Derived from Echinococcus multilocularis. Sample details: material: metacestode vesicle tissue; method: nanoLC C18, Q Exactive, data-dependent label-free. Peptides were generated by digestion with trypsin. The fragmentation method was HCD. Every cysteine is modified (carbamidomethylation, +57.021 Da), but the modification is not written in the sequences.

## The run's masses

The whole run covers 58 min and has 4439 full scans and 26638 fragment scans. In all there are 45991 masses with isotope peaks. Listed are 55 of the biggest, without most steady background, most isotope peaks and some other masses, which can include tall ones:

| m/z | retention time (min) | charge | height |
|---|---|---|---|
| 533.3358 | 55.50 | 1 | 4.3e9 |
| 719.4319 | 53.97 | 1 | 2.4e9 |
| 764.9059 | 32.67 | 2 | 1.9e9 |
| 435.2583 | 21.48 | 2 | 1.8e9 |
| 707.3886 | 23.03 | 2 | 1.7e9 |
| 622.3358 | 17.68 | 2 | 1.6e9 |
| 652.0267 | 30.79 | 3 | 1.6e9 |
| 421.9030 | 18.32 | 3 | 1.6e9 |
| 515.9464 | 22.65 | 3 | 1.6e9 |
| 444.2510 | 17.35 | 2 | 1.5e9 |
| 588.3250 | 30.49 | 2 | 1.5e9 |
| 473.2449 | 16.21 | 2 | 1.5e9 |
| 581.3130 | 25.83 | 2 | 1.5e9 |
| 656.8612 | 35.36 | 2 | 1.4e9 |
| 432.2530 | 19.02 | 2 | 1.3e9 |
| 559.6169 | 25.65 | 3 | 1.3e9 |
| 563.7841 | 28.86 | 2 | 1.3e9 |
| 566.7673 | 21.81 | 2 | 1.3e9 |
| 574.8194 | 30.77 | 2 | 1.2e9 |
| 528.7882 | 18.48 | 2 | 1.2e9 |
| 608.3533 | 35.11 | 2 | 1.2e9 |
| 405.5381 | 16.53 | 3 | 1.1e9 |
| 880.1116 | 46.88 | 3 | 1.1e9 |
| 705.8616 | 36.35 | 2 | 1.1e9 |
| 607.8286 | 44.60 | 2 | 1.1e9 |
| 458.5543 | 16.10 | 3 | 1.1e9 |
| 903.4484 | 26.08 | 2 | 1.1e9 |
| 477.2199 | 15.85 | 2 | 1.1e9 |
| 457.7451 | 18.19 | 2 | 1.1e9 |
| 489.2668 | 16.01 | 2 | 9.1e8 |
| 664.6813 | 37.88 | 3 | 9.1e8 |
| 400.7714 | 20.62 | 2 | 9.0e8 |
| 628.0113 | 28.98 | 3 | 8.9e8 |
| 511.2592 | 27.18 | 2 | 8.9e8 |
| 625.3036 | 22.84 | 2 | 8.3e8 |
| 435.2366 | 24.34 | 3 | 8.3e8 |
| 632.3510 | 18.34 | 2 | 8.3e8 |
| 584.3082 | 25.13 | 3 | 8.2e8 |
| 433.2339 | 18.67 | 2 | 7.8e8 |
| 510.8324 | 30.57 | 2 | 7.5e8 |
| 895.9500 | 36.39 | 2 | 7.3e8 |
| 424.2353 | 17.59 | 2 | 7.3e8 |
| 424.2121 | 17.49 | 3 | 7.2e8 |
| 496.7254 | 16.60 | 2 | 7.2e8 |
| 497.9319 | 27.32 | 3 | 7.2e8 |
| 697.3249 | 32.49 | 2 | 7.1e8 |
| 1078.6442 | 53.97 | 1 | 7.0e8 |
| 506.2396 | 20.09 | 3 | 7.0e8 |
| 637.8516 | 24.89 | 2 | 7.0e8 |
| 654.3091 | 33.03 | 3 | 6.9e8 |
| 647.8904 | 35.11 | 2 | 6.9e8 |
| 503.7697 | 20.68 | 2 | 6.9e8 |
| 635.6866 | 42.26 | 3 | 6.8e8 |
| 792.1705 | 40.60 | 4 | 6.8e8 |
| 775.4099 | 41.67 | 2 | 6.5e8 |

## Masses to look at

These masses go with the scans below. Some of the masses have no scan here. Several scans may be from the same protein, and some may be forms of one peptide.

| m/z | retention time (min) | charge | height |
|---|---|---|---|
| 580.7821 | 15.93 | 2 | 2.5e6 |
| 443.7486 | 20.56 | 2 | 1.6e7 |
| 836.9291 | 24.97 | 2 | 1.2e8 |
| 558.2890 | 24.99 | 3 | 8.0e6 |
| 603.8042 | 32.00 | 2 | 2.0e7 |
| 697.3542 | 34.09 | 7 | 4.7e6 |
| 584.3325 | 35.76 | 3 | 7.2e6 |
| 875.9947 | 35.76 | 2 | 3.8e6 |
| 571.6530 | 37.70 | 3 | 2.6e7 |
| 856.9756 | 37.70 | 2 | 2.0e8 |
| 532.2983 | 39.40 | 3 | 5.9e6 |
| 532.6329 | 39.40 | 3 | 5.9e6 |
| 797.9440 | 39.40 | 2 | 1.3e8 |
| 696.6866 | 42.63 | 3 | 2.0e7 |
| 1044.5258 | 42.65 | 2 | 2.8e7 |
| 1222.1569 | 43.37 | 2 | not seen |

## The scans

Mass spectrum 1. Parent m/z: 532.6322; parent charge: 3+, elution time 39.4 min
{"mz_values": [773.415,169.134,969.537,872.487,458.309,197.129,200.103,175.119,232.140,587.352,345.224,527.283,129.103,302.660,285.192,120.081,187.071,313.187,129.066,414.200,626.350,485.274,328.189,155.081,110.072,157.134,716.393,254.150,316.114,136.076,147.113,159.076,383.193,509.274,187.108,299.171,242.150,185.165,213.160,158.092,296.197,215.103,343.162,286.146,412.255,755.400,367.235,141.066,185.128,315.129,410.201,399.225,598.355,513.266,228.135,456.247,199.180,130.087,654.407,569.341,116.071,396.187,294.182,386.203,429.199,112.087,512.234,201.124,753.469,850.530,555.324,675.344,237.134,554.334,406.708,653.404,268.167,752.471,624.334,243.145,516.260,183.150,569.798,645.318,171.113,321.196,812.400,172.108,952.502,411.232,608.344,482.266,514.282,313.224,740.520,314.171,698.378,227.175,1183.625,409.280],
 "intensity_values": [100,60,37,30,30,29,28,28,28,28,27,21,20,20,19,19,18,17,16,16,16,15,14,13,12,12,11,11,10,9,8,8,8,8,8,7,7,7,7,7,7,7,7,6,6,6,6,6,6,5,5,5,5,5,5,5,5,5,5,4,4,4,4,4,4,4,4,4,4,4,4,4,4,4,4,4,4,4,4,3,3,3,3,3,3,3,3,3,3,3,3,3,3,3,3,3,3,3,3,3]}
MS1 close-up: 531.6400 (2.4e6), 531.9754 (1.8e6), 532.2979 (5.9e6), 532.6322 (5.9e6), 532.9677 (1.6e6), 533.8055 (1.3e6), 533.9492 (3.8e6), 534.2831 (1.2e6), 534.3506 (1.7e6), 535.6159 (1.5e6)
Candidate sequences:
* AGAIVDVPVGEELLGR selected as M+1 (confident)
Ions assigned: {"112.087": "imm(R-NH3)", "129.066": "b2", "157.134": "int. AI-CO", "158.092": "y1-NH3", "159.076": "int. GE-CO", "169.134": "int. VP-CO", "171.113": "int. LG", "172.108": "a3", "175.119": "y1", "185.128": "int. AI", "185.165": "int. IV-CO", "187.071": "int. GE", "187.108": "int. VD-CO", "197.129": "int. VP", "199.180": "int. LL-CO", "200.103": "b3", "213.160": "int. IV", "215.103": "int. VD", "227.175": "int. LL", "232.140": "y2", "242.150": "int. GAI", "254.150": "int. PVG", "285.192": "a4", "294.182": "y5(2+)", "296.197": "int. VPV", "313.187": "b4", "314.171": "int. VDV", "316.114": "int. GEE", "328.189": "int. IVD", "345.224": "y3", "383.193": "int. PVGE", "399.225": "int. AIVD", "412.255": "b5", "429.199": "int. GEEL", "458.309": "y4", "485.274": "y9(2+)", "509.274": "b6-H2O", "512.234": "int. PVGEE", "527.283": "b6", "569.341": "y5-H2O", "587.352": "y5", "598.355": "a7", "608.344": "b7-H2O", "626.350": "b7", "698.378": "y6-H2O", "716.393": "y6", "755.400": "y7-H2O", "773.415": "y7", "872.487": "y8", "952.502": "y9-NH3", "969.537": "y9", "1183.625": "y11"}

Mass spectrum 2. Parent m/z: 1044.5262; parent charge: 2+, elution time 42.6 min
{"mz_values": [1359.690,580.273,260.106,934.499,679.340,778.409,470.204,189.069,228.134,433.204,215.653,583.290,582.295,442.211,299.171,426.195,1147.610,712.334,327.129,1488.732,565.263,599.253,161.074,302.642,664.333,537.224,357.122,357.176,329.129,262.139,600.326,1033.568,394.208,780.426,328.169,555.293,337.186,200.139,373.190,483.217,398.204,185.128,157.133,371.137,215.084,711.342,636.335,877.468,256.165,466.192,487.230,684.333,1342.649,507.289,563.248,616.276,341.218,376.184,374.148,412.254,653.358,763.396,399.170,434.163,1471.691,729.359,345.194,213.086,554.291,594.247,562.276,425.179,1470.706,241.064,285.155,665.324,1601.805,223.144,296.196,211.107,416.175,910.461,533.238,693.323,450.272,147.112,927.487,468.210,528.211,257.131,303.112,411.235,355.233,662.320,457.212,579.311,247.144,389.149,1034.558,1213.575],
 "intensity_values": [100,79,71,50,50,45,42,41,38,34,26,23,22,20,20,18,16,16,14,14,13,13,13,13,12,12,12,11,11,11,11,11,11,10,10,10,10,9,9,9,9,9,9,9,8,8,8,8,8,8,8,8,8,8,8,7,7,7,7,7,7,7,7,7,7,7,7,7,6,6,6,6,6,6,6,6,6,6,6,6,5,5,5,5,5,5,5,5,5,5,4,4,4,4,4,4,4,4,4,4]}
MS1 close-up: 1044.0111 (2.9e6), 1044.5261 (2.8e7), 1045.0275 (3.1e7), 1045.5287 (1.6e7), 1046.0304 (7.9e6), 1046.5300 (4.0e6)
Candidate sequences:
* GMALNLEPDNVGVVVFGNDK (confident)
Ions assigned: {"147.112": "y1", "157.133": "int. AL-CO", "161.074": "a2", "185.128": "int. AL", "189.069": "b2", "200.139": "int. LN-CO", "213.086": "int. PD", "228.134": "int. LN", "247.144": "int. VF", "256.165": "int. VGV", "260.106": "b3", "262.139": "y2", "299.171": "int. ALN", "327.129": "int. PDN", "341.218": "int. LNL", "345.194": "a4", "355.233": "int. VGVV", "357.176": "int. NLE", "373.190": "b4", "376.184": "y3", "412.254": "int. ALNL", "416.175": "y4-NH3", "426.195": "int. PDNV", "433.204": "y4", "434.163": "int. FGND", "470.204": "b5-NH3", "483.217": "int. PDNVG", "487.230": "b5", "563.248": "y5-NH3", "580.273": "y5", "583.290": "b6-NH3", "662.320": "y6-NH3", "679.340": "y6", "711.342": "b7-H2O", "712.334": "b7-NH3", "729.359": "b7", "778.409": "y7", "934.499": "y9", "1033.568": "y10", "1147.610": "y11", "1359.690": "y13", "1488.732": "y14", "1601.805": "y15"}

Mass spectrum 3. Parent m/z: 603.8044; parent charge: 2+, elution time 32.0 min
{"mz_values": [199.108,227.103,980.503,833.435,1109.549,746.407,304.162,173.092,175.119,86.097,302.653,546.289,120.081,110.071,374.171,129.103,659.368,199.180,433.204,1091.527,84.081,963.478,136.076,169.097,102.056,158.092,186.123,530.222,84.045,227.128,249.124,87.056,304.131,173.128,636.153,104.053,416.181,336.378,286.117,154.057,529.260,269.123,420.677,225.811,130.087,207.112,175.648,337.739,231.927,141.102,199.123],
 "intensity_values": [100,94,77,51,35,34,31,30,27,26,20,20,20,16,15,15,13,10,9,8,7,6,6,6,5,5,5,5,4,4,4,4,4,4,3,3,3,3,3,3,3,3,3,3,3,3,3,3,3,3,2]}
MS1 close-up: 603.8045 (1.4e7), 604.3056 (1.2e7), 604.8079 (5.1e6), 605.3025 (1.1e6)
Candidate sequences:
* PEFSSILEER (confident)
Ions assigned: {"84.045": "imm(E-H2O)", "86.097": "imm(L/I)", "102.056": "imm(E)", "120.081": "imm(F)", "158.092": "y1-NH3", "175.119": "y1", "199.108": "a2", "227.103": "b2", "304.162": "y2", "374.171": "b3", "416.181": "y3-NH3", "433.204": "y3", "529.260": "y4-NH3", "530.222": "b5-H2O", "546.289": "y4", "659.368": "y5", "746.407": "y6", "833.435": "y7", "963.478": "y8-NH3", "980.503": "y8", "1109.549": "y9"}

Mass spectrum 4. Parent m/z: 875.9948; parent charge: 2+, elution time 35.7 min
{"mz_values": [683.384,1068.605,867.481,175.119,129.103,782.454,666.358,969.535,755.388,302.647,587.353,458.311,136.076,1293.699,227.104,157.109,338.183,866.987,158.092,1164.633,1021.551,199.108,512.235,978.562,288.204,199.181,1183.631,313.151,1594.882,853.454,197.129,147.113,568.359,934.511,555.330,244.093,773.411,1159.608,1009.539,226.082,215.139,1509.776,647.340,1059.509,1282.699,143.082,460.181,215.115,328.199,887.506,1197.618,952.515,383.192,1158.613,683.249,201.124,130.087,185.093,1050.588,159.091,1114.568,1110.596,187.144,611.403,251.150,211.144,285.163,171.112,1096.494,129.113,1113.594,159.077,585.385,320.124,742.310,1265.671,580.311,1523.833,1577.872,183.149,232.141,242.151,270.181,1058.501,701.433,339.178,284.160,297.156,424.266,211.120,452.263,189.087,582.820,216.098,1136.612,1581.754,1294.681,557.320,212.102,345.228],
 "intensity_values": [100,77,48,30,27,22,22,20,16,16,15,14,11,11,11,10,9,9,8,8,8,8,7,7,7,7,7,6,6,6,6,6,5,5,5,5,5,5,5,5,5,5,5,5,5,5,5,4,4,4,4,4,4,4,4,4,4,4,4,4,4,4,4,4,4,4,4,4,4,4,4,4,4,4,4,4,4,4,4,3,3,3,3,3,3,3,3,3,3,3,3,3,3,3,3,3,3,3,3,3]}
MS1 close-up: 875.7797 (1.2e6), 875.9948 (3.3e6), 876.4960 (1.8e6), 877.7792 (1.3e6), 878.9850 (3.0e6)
Candidate sequences:
* RAGAIVDVPVGEELLGR (confident)
Ions assigned: {"129.113": "a1", "157.109": "y1-H2O", "158.092": "y1-NH3", "171.112": "int. LG", "175.119": "y1", "197.129": "int. VP", "211.120": "b2-NH3", "215.115": "y2-NH3", "232.141": "y2", "242.151": "int. GAI", "285.163": "b3", "328.199": "y3-NH3", "339.178": "b4-NH3", "345.228": "y3", "383.192": "int. PVGE", "452.263": "b5-NH3", "458.311": "y4", "512.235": "int. PVGEE", "568.359": "b6", "582.820": "b12(2+)", "587.353": "y5", "647.340": "b13(2+)", "666.358": "b7-NH3", "683.384": "b7", "773.411": "y7", "782.454": "b8", "866.987": "precursor-H2O(2+)", "867.481": "precursor-NH3(2+)", "952.515": "y9-NH3", "969.535": "y9", "978.562": "b10", "1050.588": "y10-H2O", "1068.605": "y10", "1164.633": "b12", "1183.631": "y11", "1265.671": "y12-NH3", "1282.699": "y12", "1293.699": "b13", "1523.833": "y15", "1577.872": "y16-NH3", "1594.882": "y16"}

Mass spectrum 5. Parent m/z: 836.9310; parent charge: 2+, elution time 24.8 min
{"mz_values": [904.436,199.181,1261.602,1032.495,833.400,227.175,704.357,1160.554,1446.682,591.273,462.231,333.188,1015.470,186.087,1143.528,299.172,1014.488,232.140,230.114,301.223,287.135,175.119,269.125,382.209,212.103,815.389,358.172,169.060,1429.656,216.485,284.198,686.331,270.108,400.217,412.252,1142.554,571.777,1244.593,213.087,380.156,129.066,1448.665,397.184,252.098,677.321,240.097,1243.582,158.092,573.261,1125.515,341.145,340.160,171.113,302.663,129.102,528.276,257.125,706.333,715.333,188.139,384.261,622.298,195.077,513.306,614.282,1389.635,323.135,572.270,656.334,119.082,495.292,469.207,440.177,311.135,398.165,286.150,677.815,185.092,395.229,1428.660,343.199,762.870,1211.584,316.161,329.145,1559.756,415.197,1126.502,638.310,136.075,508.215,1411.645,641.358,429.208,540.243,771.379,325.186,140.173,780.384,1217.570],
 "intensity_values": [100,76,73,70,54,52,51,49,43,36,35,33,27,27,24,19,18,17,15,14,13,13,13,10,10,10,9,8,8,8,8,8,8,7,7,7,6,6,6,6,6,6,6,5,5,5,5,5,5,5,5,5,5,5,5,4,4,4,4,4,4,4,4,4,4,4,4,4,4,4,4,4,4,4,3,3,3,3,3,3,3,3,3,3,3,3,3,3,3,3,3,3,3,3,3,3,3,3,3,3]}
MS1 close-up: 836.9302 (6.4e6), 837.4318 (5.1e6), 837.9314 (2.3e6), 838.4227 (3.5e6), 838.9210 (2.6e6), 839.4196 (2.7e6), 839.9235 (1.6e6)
Candidate sequences:
* ILGQTQQAELEETGR (confident)
Ions assigned: {"158.092": "y1-NH3", "171.113": "int. LG", "175.119": "y1", "186.087": "int. GQ", "199.181": "a2", "212.103": "int. QT-H2O", "227.175": "b2", "230.114": "int. QT", "232.140": "y2", "257.125": "int. QQ", "269.125": "int. GQT-H2O", "284.198": "b3", "287.135": "int. GQT", "299.172": "int. LGQ", "311.135": "int. QAE-H2O", "316.161": "y3-NH3", "329.145": "int. QAE", "333.188": "y3", "340.160": "int. QTQ-H2O", "358.172": "int. QTQ", "384.261": "a4", "395.229": "b4-NH3", "400.217": "int. LGQT", "412.252": "b4", "415.197": "int. GQTQ", "429.208": "int. TQQA", "462.231": "y4", "495.292": "b5-H2O", "513.306": "b5", "571.777": "y10-H2O(2+)", "572.270": "y10-NH3(2+)", "573.261": "y5-H2O", "591.273": "y5", "622.298": "y11-H2O(2+)", "641.358": "b6", "686.331": "y12-H2O(2+)", "704.357": "y6", "715.333": "y13-NH3(2+)", "771.379": "y14-H2O(2+)", "780.384": "y14(2+)", "815.389": "y7-H2O", "833.400": "y7", "904.436": "y8", "1014.488": "y9-H2O", "1015.470": "y9-NH3", "1032.495": "y9", "1143.528": "y10-NH3", "1160.554": "y10", "1243.582": "y11-H2O", "1244.593": "y11-H2O M+1", "1261.602": "y11", "1428.660": "y13-H2O", "1429.656": "y13-NH3", "1446.682": "y13", "1559.756": "y14"}

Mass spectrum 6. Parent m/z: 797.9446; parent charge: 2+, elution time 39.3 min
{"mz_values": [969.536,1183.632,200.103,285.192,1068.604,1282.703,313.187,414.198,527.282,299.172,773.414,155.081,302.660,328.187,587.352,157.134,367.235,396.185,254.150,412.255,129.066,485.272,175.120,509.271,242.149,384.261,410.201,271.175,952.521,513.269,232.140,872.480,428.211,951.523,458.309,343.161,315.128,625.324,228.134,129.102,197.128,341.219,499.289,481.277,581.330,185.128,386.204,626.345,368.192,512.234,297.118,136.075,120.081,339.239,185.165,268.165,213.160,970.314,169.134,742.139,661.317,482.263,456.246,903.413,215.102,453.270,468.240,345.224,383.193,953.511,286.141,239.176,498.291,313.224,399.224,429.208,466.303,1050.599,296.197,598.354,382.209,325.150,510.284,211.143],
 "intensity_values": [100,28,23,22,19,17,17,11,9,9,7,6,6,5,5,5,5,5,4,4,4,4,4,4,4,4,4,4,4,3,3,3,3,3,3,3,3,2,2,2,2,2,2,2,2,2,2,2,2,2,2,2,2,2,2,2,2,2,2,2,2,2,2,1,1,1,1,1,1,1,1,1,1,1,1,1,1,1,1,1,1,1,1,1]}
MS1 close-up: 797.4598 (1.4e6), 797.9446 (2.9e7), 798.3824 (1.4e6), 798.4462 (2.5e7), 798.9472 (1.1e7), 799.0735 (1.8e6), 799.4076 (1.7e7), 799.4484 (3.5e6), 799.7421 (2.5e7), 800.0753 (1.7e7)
Compared with scan 4, the neutral mass is about 156.10 Da lighter. Recurring here: that scan's y3, y4, y5, y7, y9, y10, y11 and y12. Shifted by that mass: scan 4's b3 to 129.066 (b2 here), b6 to 412.255 (b5 here), b7 to 527.282 (b6 here), b8 to 626.345 (b7 here).
Candidate sequences:
* AGAIVDVPVGEELLGR (confident)
Ions assigned: {"129.066": "b2", "157.134": "int. AI-CO", "169.134": "int. VP-CO", "175.120": "y1", "185.128": "int. AI", "185.165": "int. IV-CO", "197.128": "int. VP", "200.103": "b3", "213.160": "int. IV", "215.102": "int. VD", "232.140": "y2", "242.149": "int. GAI", "254.150": "int. PVG", "285.192": "a4", "286.141": "int. VGE", "296.197": "int. VPV", "313.187": "b4", "328.187": "int. IVD", "341.219": "int. GAIV", "345.224": "y3", "383.193": "int. PVGE", "384.261": "a5", "399.224": "int. AIVD", "412.255": "b5", "458.309": "y4", "485.272": "y9(2+)", "499.289": "a6", "509.271": "b6-H2O", "512.234": "int. PVGEE", "527.282": "b6", "587.352": "y5", "598.354": "a7", "625.324": "int. PVGEEL", "626.345": "b7", "773.414": "y7", "872.480": "y8", "951.523": "y9-H2O", "952.521": "y9-H2O M+1", "969.536": "y9", "1050.599": "y10-H2O", "1068.604": "y10", "1183.632": "y11", "1282.703": "y12"}

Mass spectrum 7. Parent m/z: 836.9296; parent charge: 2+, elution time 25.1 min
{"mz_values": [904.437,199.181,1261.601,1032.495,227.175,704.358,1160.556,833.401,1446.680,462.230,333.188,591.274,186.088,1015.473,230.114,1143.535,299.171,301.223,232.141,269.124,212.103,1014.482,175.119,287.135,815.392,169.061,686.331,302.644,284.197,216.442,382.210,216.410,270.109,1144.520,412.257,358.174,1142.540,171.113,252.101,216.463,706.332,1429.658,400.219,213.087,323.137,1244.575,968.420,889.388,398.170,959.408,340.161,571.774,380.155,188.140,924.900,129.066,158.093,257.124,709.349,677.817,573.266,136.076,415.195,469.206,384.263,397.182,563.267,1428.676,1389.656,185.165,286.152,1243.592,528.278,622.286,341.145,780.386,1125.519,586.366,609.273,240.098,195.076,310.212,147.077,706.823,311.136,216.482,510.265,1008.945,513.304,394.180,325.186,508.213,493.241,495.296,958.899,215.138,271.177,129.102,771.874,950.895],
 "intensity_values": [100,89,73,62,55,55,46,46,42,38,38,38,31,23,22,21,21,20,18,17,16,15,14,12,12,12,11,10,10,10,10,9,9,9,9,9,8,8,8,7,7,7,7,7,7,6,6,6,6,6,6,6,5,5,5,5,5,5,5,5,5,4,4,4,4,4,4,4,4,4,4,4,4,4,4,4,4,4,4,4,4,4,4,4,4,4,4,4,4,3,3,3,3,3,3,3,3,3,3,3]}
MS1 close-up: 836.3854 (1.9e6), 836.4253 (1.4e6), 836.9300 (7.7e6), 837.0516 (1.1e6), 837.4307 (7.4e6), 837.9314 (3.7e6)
Same precursor as scan 5 and at about the same time. Recurring here: that scan's y6, y7, y8, y9, y10, y11, y13 and y14(2+).
Candidate sequences:
* ILGQTQQAELEETGR (confident)
Ions assigned: {"158.093": "y1-NH3", "171.113": "int. LG", "175.119": "y1", "186.088": "int. GQ", "199.181": "a2", "212.103": "int. QT-H2O", "227.175": "b2", "230.114": "int. QT", "232.141": "y2", "257.124": "int. QQ", "269.124": "int. GQT-H2O", "284.197": "b3", "287.135": "int. GQT", "299.171": "int. LGQ", "333.188": "y3", "340.161": "int. QTQ-H2O", "358.174": "int. QTQ", "384.263": "a4", "400.219": "int. LGQT", "412.257": "b4", "415.195": "int. GQTQ", "462.230": "y4", "495.296": "b5-H2O", "513.304": "b5", "571.774": "y10-H2O(2+)", "573.266": "y5-H2O", "591.274": "y5", "686.331": "y12-H2O(2+)", "704.358": "y6", "771.874": "y14-NH3(2+)", "780.386": "y14(2+)", "815.392": "y7-H2O", "833.401": "y7", "904.437": "y8", "1014.482": "y9-H2O", "1015.473": "y9-NH3", "1032.495": "y9", "1142.540": "y10-H2O", "1143.535": "y10-NH3", "1160.556": "y10", "1243.592": "y11-H2O", "1244.575": "y11-NH3", "1261.601": "y11", "1389.656": "y12", "1428.676": "y13-H2O", "1429.658": "y13-NH3", "1446.680": "y13"}

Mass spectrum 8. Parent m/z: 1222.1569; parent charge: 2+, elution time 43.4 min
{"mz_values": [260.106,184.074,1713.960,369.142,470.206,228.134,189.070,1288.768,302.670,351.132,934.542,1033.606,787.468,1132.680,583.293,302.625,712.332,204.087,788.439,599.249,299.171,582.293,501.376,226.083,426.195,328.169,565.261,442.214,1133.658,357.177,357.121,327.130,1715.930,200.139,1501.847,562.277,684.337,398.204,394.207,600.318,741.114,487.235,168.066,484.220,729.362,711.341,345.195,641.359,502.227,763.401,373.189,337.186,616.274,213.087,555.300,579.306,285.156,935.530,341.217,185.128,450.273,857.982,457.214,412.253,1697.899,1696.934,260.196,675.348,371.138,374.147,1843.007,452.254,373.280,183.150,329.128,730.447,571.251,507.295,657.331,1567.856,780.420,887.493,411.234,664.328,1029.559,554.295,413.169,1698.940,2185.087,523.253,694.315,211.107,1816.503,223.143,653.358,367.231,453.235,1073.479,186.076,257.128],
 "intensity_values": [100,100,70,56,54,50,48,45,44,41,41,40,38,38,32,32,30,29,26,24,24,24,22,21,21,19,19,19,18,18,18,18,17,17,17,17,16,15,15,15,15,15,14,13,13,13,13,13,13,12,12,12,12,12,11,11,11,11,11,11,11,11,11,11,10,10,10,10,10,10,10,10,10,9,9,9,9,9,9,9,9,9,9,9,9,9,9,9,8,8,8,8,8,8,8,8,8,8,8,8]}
Candidate sequences:
* GMALNLEPDNVGVVVFGNDKLIK selected as M+1 (confident)
Ions assigned: {"189.070": "b2", "260.106": "b3", "260.196": "y2", "299.171": "int. ALN", "327.130": "int. PDN", "341.217": "int. LNL", "345.195": "a4", "357.177": "int. NLE", "373.189": "b4", "373.280": "y3", "412.253": "int. ALNL", "470.206": "b5-NH3", "487.235": "b5", "501.376": "y4", "582.293": "int. PDNVGV", "583.293": "b6-NH3", "600.318": "b6", "711.341": "b7-H2O", "712.332": "b7-NH3", "729.362": "b7", "730.447": "y6", "787.468": "y7", "934.542": "y8", "1033.606": "y9", "1132.680": "y10", "1288.768": "y12", "1696.934": "y16-NH3", "1713.960": "y16", "1843.007": "y17"}

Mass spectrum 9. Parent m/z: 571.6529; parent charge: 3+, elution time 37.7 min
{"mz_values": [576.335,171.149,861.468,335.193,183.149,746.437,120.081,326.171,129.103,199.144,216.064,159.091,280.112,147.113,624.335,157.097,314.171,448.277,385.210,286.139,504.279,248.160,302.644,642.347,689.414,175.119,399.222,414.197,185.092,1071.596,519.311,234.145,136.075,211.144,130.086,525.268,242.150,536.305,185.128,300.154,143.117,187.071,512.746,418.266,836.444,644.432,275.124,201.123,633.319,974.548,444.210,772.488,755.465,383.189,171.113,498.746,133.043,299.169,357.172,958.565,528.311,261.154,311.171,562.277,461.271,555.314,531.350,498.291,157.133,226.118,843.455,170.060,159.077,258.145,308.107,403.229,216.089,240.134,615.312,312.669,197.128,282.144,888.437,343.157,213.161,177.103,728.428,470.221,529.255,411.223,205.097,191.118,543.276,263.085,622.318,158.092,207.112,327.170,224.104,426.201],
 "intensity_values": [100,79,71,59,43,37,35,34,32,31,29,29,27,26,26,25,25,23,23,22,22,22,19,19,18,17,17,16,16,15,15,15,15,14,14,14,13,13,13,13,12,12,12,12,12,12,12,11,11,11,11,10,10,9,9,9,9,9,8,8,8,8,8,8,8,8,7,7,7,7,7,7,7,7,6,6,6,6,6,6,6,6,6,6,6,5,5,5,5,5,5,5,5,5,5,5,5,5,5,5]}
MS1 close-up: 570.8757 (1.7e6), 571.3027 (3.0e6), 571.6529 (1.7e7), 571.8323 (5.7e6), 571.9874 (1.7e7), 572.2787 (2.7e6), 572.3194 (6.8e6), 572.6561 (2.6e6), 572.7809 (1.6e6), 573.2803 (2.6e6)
Candidate sequences:
* VVDALGSPIDGLGAISTK (confident)
Ions assigned: {"129.103": "y1-H2O", "130.086": "y1-NH3", "143.117": "int. LG-CO", "147.113": "y1", "157.133": "int. AL-CO", "159.077": "int. DA-CO", "171.113": "int. LG", "171.149": "a2", "183.149": "int. PI-CO", "185.128": "int. AL", "187.071": "int. DA", "199.144": "b2", "201.123": "int. IS", "211.144": "int. PI", "240.134": "int. LGS-H2O", "242.150": "int. ALG", "248.160": "y2", "258.145": "int. LGS", "286.139": "int. VDA", "299.169": "int. GLGA", "300.154": "int. DAL", "314.171": "b3", "326.171": "int. PID", "335.193": "y3", "383.189": "int. PIDG", "385.210": "b4", "399.222": "int. VDAL", "448.277": "y4", "498.291": "b5", "519.311": "y5", "536.305": "y11(2+)", "555.314": "b6", "576.335": "y6", "624.335": "b7-H2O", "642.347": "b7", "689.414": "y7", "728.428": "y8-H2O", "746.437": "y8", "843.455": "y9-H2O", "861.468": "y9", "974.548": "y10", "1071.596": "y11"}
Likely co-fragmented peptide: SPWQLIAISK (2+, m/z 571.83): b2 185.092, y2 234.145, y4 418.266, y5 531.350, y6 644.432, y7 772.488, y8 958.565

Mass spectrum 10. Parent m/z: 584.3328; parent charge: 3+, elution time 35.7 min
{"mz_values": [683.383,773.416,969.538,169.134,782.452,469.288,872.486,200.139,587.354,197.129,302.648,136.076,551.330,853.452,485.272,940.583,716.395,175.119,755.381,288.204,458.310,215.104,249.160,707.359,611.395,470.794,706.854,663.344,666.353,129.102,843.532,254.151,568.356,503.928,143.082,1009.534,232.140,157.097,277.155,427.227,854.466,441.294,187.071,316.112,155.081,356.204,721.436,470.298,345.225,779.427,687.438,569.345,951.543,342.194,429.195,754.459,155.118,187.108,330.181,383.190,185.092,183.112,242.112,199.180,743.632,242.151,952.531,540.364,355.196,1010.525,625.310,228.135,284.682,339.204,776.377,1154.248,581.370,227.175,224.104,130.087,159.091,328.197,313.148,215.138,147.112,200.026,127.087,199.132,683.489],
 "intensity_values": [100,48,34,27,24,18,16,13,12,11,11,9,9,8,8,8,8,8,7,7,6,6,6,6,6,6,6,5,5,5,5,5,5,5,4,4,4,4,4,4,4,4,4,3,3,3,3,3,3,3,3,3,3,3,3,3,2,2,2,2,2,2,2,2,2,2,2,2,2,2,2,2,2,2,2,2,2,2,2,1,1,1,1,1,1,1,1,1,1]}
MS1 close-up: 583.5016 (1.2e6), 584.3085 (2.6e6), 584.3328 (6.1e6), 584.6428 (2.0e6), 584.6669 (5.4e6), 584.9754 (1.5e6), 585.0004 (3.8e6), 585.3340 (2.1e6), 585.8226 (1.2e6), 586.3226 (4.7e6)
The same neutral mass as scan 4, in a different charge state and at about the same time. The peaks in common include that scan's b8, y1, y2, y3, y4, y5, y7 and y9.
Candidate sequences:
* RAGAIVDVPVGEELLGR (confident)
Ions assigned: {"129.102": "int. VG-CO", "157.097": "int. VG", "169.134": "int. VP-CO", "175.119": "y1", "187.071": "int. GE", "187.108": "int. VD-CO", "197.129": "int. VP", "199.180": "int. LL-CO", "215.104": "int. VD", "227.175": "int. LL", "232.140": "y2", "242.151": "int. GAI", "254.151": "int. PVG", "284.682": "b6(2+)", "316.112": "int. GEE", "328.197": "y3-NH3", "342.194": "b7(2+)", "345.225": "y3", "356.204": "b4", "383.190": "int. PVGE", "429.195": "int. GEEL", "441.294": "a5", "458.310": "y4", "469.288": "b5", "485.272": "y9(2+)", "540.364": "a6", "551.330": "b6-NH3", "568.356": "b6", "569.345": "y5-H2O", "587.354": "y5", "666.353": "b7-NH3", "683.383": "b7", "716.395": "y6", "754.459": "a8", "773.416": "y7", "782.452": "b8", "854.466": "y8-H2O", "872.486": "y8", "969.538": "y9"}

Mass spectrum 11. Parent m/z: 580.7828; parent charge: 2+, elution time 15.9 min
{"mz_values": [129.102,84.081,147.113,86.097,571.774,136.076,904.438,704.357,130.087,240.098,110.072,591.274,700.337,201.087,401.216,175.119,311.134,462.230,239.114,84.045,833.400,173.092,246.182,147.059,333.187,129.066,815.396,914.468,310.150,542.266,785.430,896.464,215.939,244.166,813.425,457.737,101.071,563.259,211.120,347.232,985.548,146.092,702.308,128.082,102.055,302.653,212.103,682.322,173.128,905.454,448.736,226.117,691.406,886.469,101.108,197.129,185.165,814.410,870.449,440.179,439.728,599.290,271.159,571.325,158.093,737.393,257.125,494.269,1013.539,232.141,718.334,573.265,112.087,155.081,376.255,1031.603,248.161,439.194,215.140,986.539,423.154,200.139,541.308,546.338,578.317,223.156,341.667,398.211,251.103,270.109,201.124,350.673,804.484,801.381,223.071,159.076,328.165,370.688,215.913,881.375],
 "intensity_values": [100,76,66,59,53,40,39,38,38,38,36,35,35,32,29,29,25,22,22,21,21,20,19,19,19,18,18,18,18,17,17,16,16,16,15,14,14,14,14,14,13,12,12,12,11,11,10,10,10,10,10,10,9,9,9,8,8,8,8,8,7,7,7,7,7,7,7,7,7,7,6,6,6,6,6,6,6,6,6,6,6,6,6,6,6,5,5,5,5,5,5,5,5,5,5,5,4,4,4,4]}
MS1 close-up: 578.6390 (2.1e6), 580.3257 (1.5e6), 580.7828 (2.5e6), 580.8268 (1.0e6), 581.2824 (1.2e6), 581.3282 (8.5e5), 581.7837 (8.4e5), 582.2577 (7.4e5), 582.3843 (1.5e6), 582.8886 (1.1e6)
Compared with scan 7, the neutral mass is about 512.29 Da lighter. Shared peaks include scan 7's y1, y2, y3, y4, y5, y6, y7 and y8.
Candidate sequences:
* QQAELEETGR (confident)
Ions assigned: {"84.045": "imm(E-H2O)", "86.097": "imm(L/I)", "101.071": "a1", "102.055": "imm(E)", "112.087": "imm(R-NH3)", "158.093": "y1-NH3", "175.119": "y1", "232.141": "y2", "239.114": "b2-H2O", "240.098": "b2-NH3", "257.125": "b2", "310.150": "b3-H2O", "311.134": "b3-NH3", "328.165": "b3", "333.187": "y3", "439.194": "b4-H2O", "440.179": "b4-NH3", "462.230": "y4", "571.774": "precursor-H2O(2+)", "573.265": "y5-H2O", "591.274": "y5", "704.357": "y6", "815.396": "y7-H2O", "833.400": "y7", "904.438": "y8"}

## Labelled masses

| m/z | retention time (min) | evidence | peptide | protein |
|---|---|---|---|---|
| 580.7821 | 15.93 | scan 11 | QQAELEETGR | ATP synthase subunit alpha (A0A068Y4E4) |
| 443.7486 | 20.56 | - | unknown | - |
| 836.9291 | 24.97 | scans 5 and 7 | ILGQTQQAELEETGR | ATP synthase subunit alpha (A0A068Y4E4) |
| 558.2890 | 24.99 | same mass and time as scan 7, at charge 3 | ILGQTQQAELEETGR | ATP synthase subunit alpha (A0A068Y4E4) |
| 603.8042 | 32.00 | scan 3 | PEFSSILEER | ATP synthase subunit alpha (A0A068Y4E4) |
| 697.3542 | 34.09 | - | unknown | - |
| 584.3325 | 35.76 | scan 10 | RAGAIVDVPVGEELLGR | ATP synthase subunit alpha (A0A068Y4E4) |
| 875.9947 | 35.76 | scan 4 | RAGAIVDVPVGEELLGR | ATP synthase subunit alpha (A0A068Y4E4) |
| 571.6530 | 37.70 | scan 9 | VVDALGSPIDGLGAISTK | ATP synthase subunit alpha (A0A068Y4E4) |
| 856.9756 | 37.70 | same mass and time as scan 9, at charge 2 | VVDALGSPIDGLGAISTK | ATP synthase subunit alpha (A0A068Y4E4) |
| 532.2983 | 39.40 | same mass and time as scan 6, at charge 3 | AGAIVDVPVGEELLGR | ATP synthase subunit alpha (A0A068Y4E4) |
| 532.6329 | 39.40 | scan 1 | AGAIVDVPVGEELLGR selected as M+1 | ATP synthase subunit alpha (A0A068Y4E4) |
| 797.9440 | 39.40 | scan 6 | AGAIVDVPVGEELLGR | ATP synthase subunit alpha (A0A068Y4E4) |
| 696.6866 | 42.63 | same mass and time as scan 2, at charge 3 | GMALNLEPDNVGVVVFGNDK | ATP synthase subunit alpha (A0A068Y4E4) |
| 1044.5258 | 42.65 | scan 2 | GMALNLEPDNVGVVVFGNDK | ATP synthase subunit alpha (A0A068Y4E4) |
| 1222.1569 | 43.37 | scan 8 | GMALNLEPDNVGVVVFGNDKLIK selected as M+1 | ATP synthase subunit alpha (A0A068Y4E4) |

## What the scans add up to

- Scans 1, 2, 3, 4, 5, 6, 7, 8, 9, 10 and 11: 8 peptides of ATP synthase subunit alpha (EmuJ_000720500, A0A068Y4E4). These scans cover residues 42-66, 97-119 and 126-160 of its 546 residues.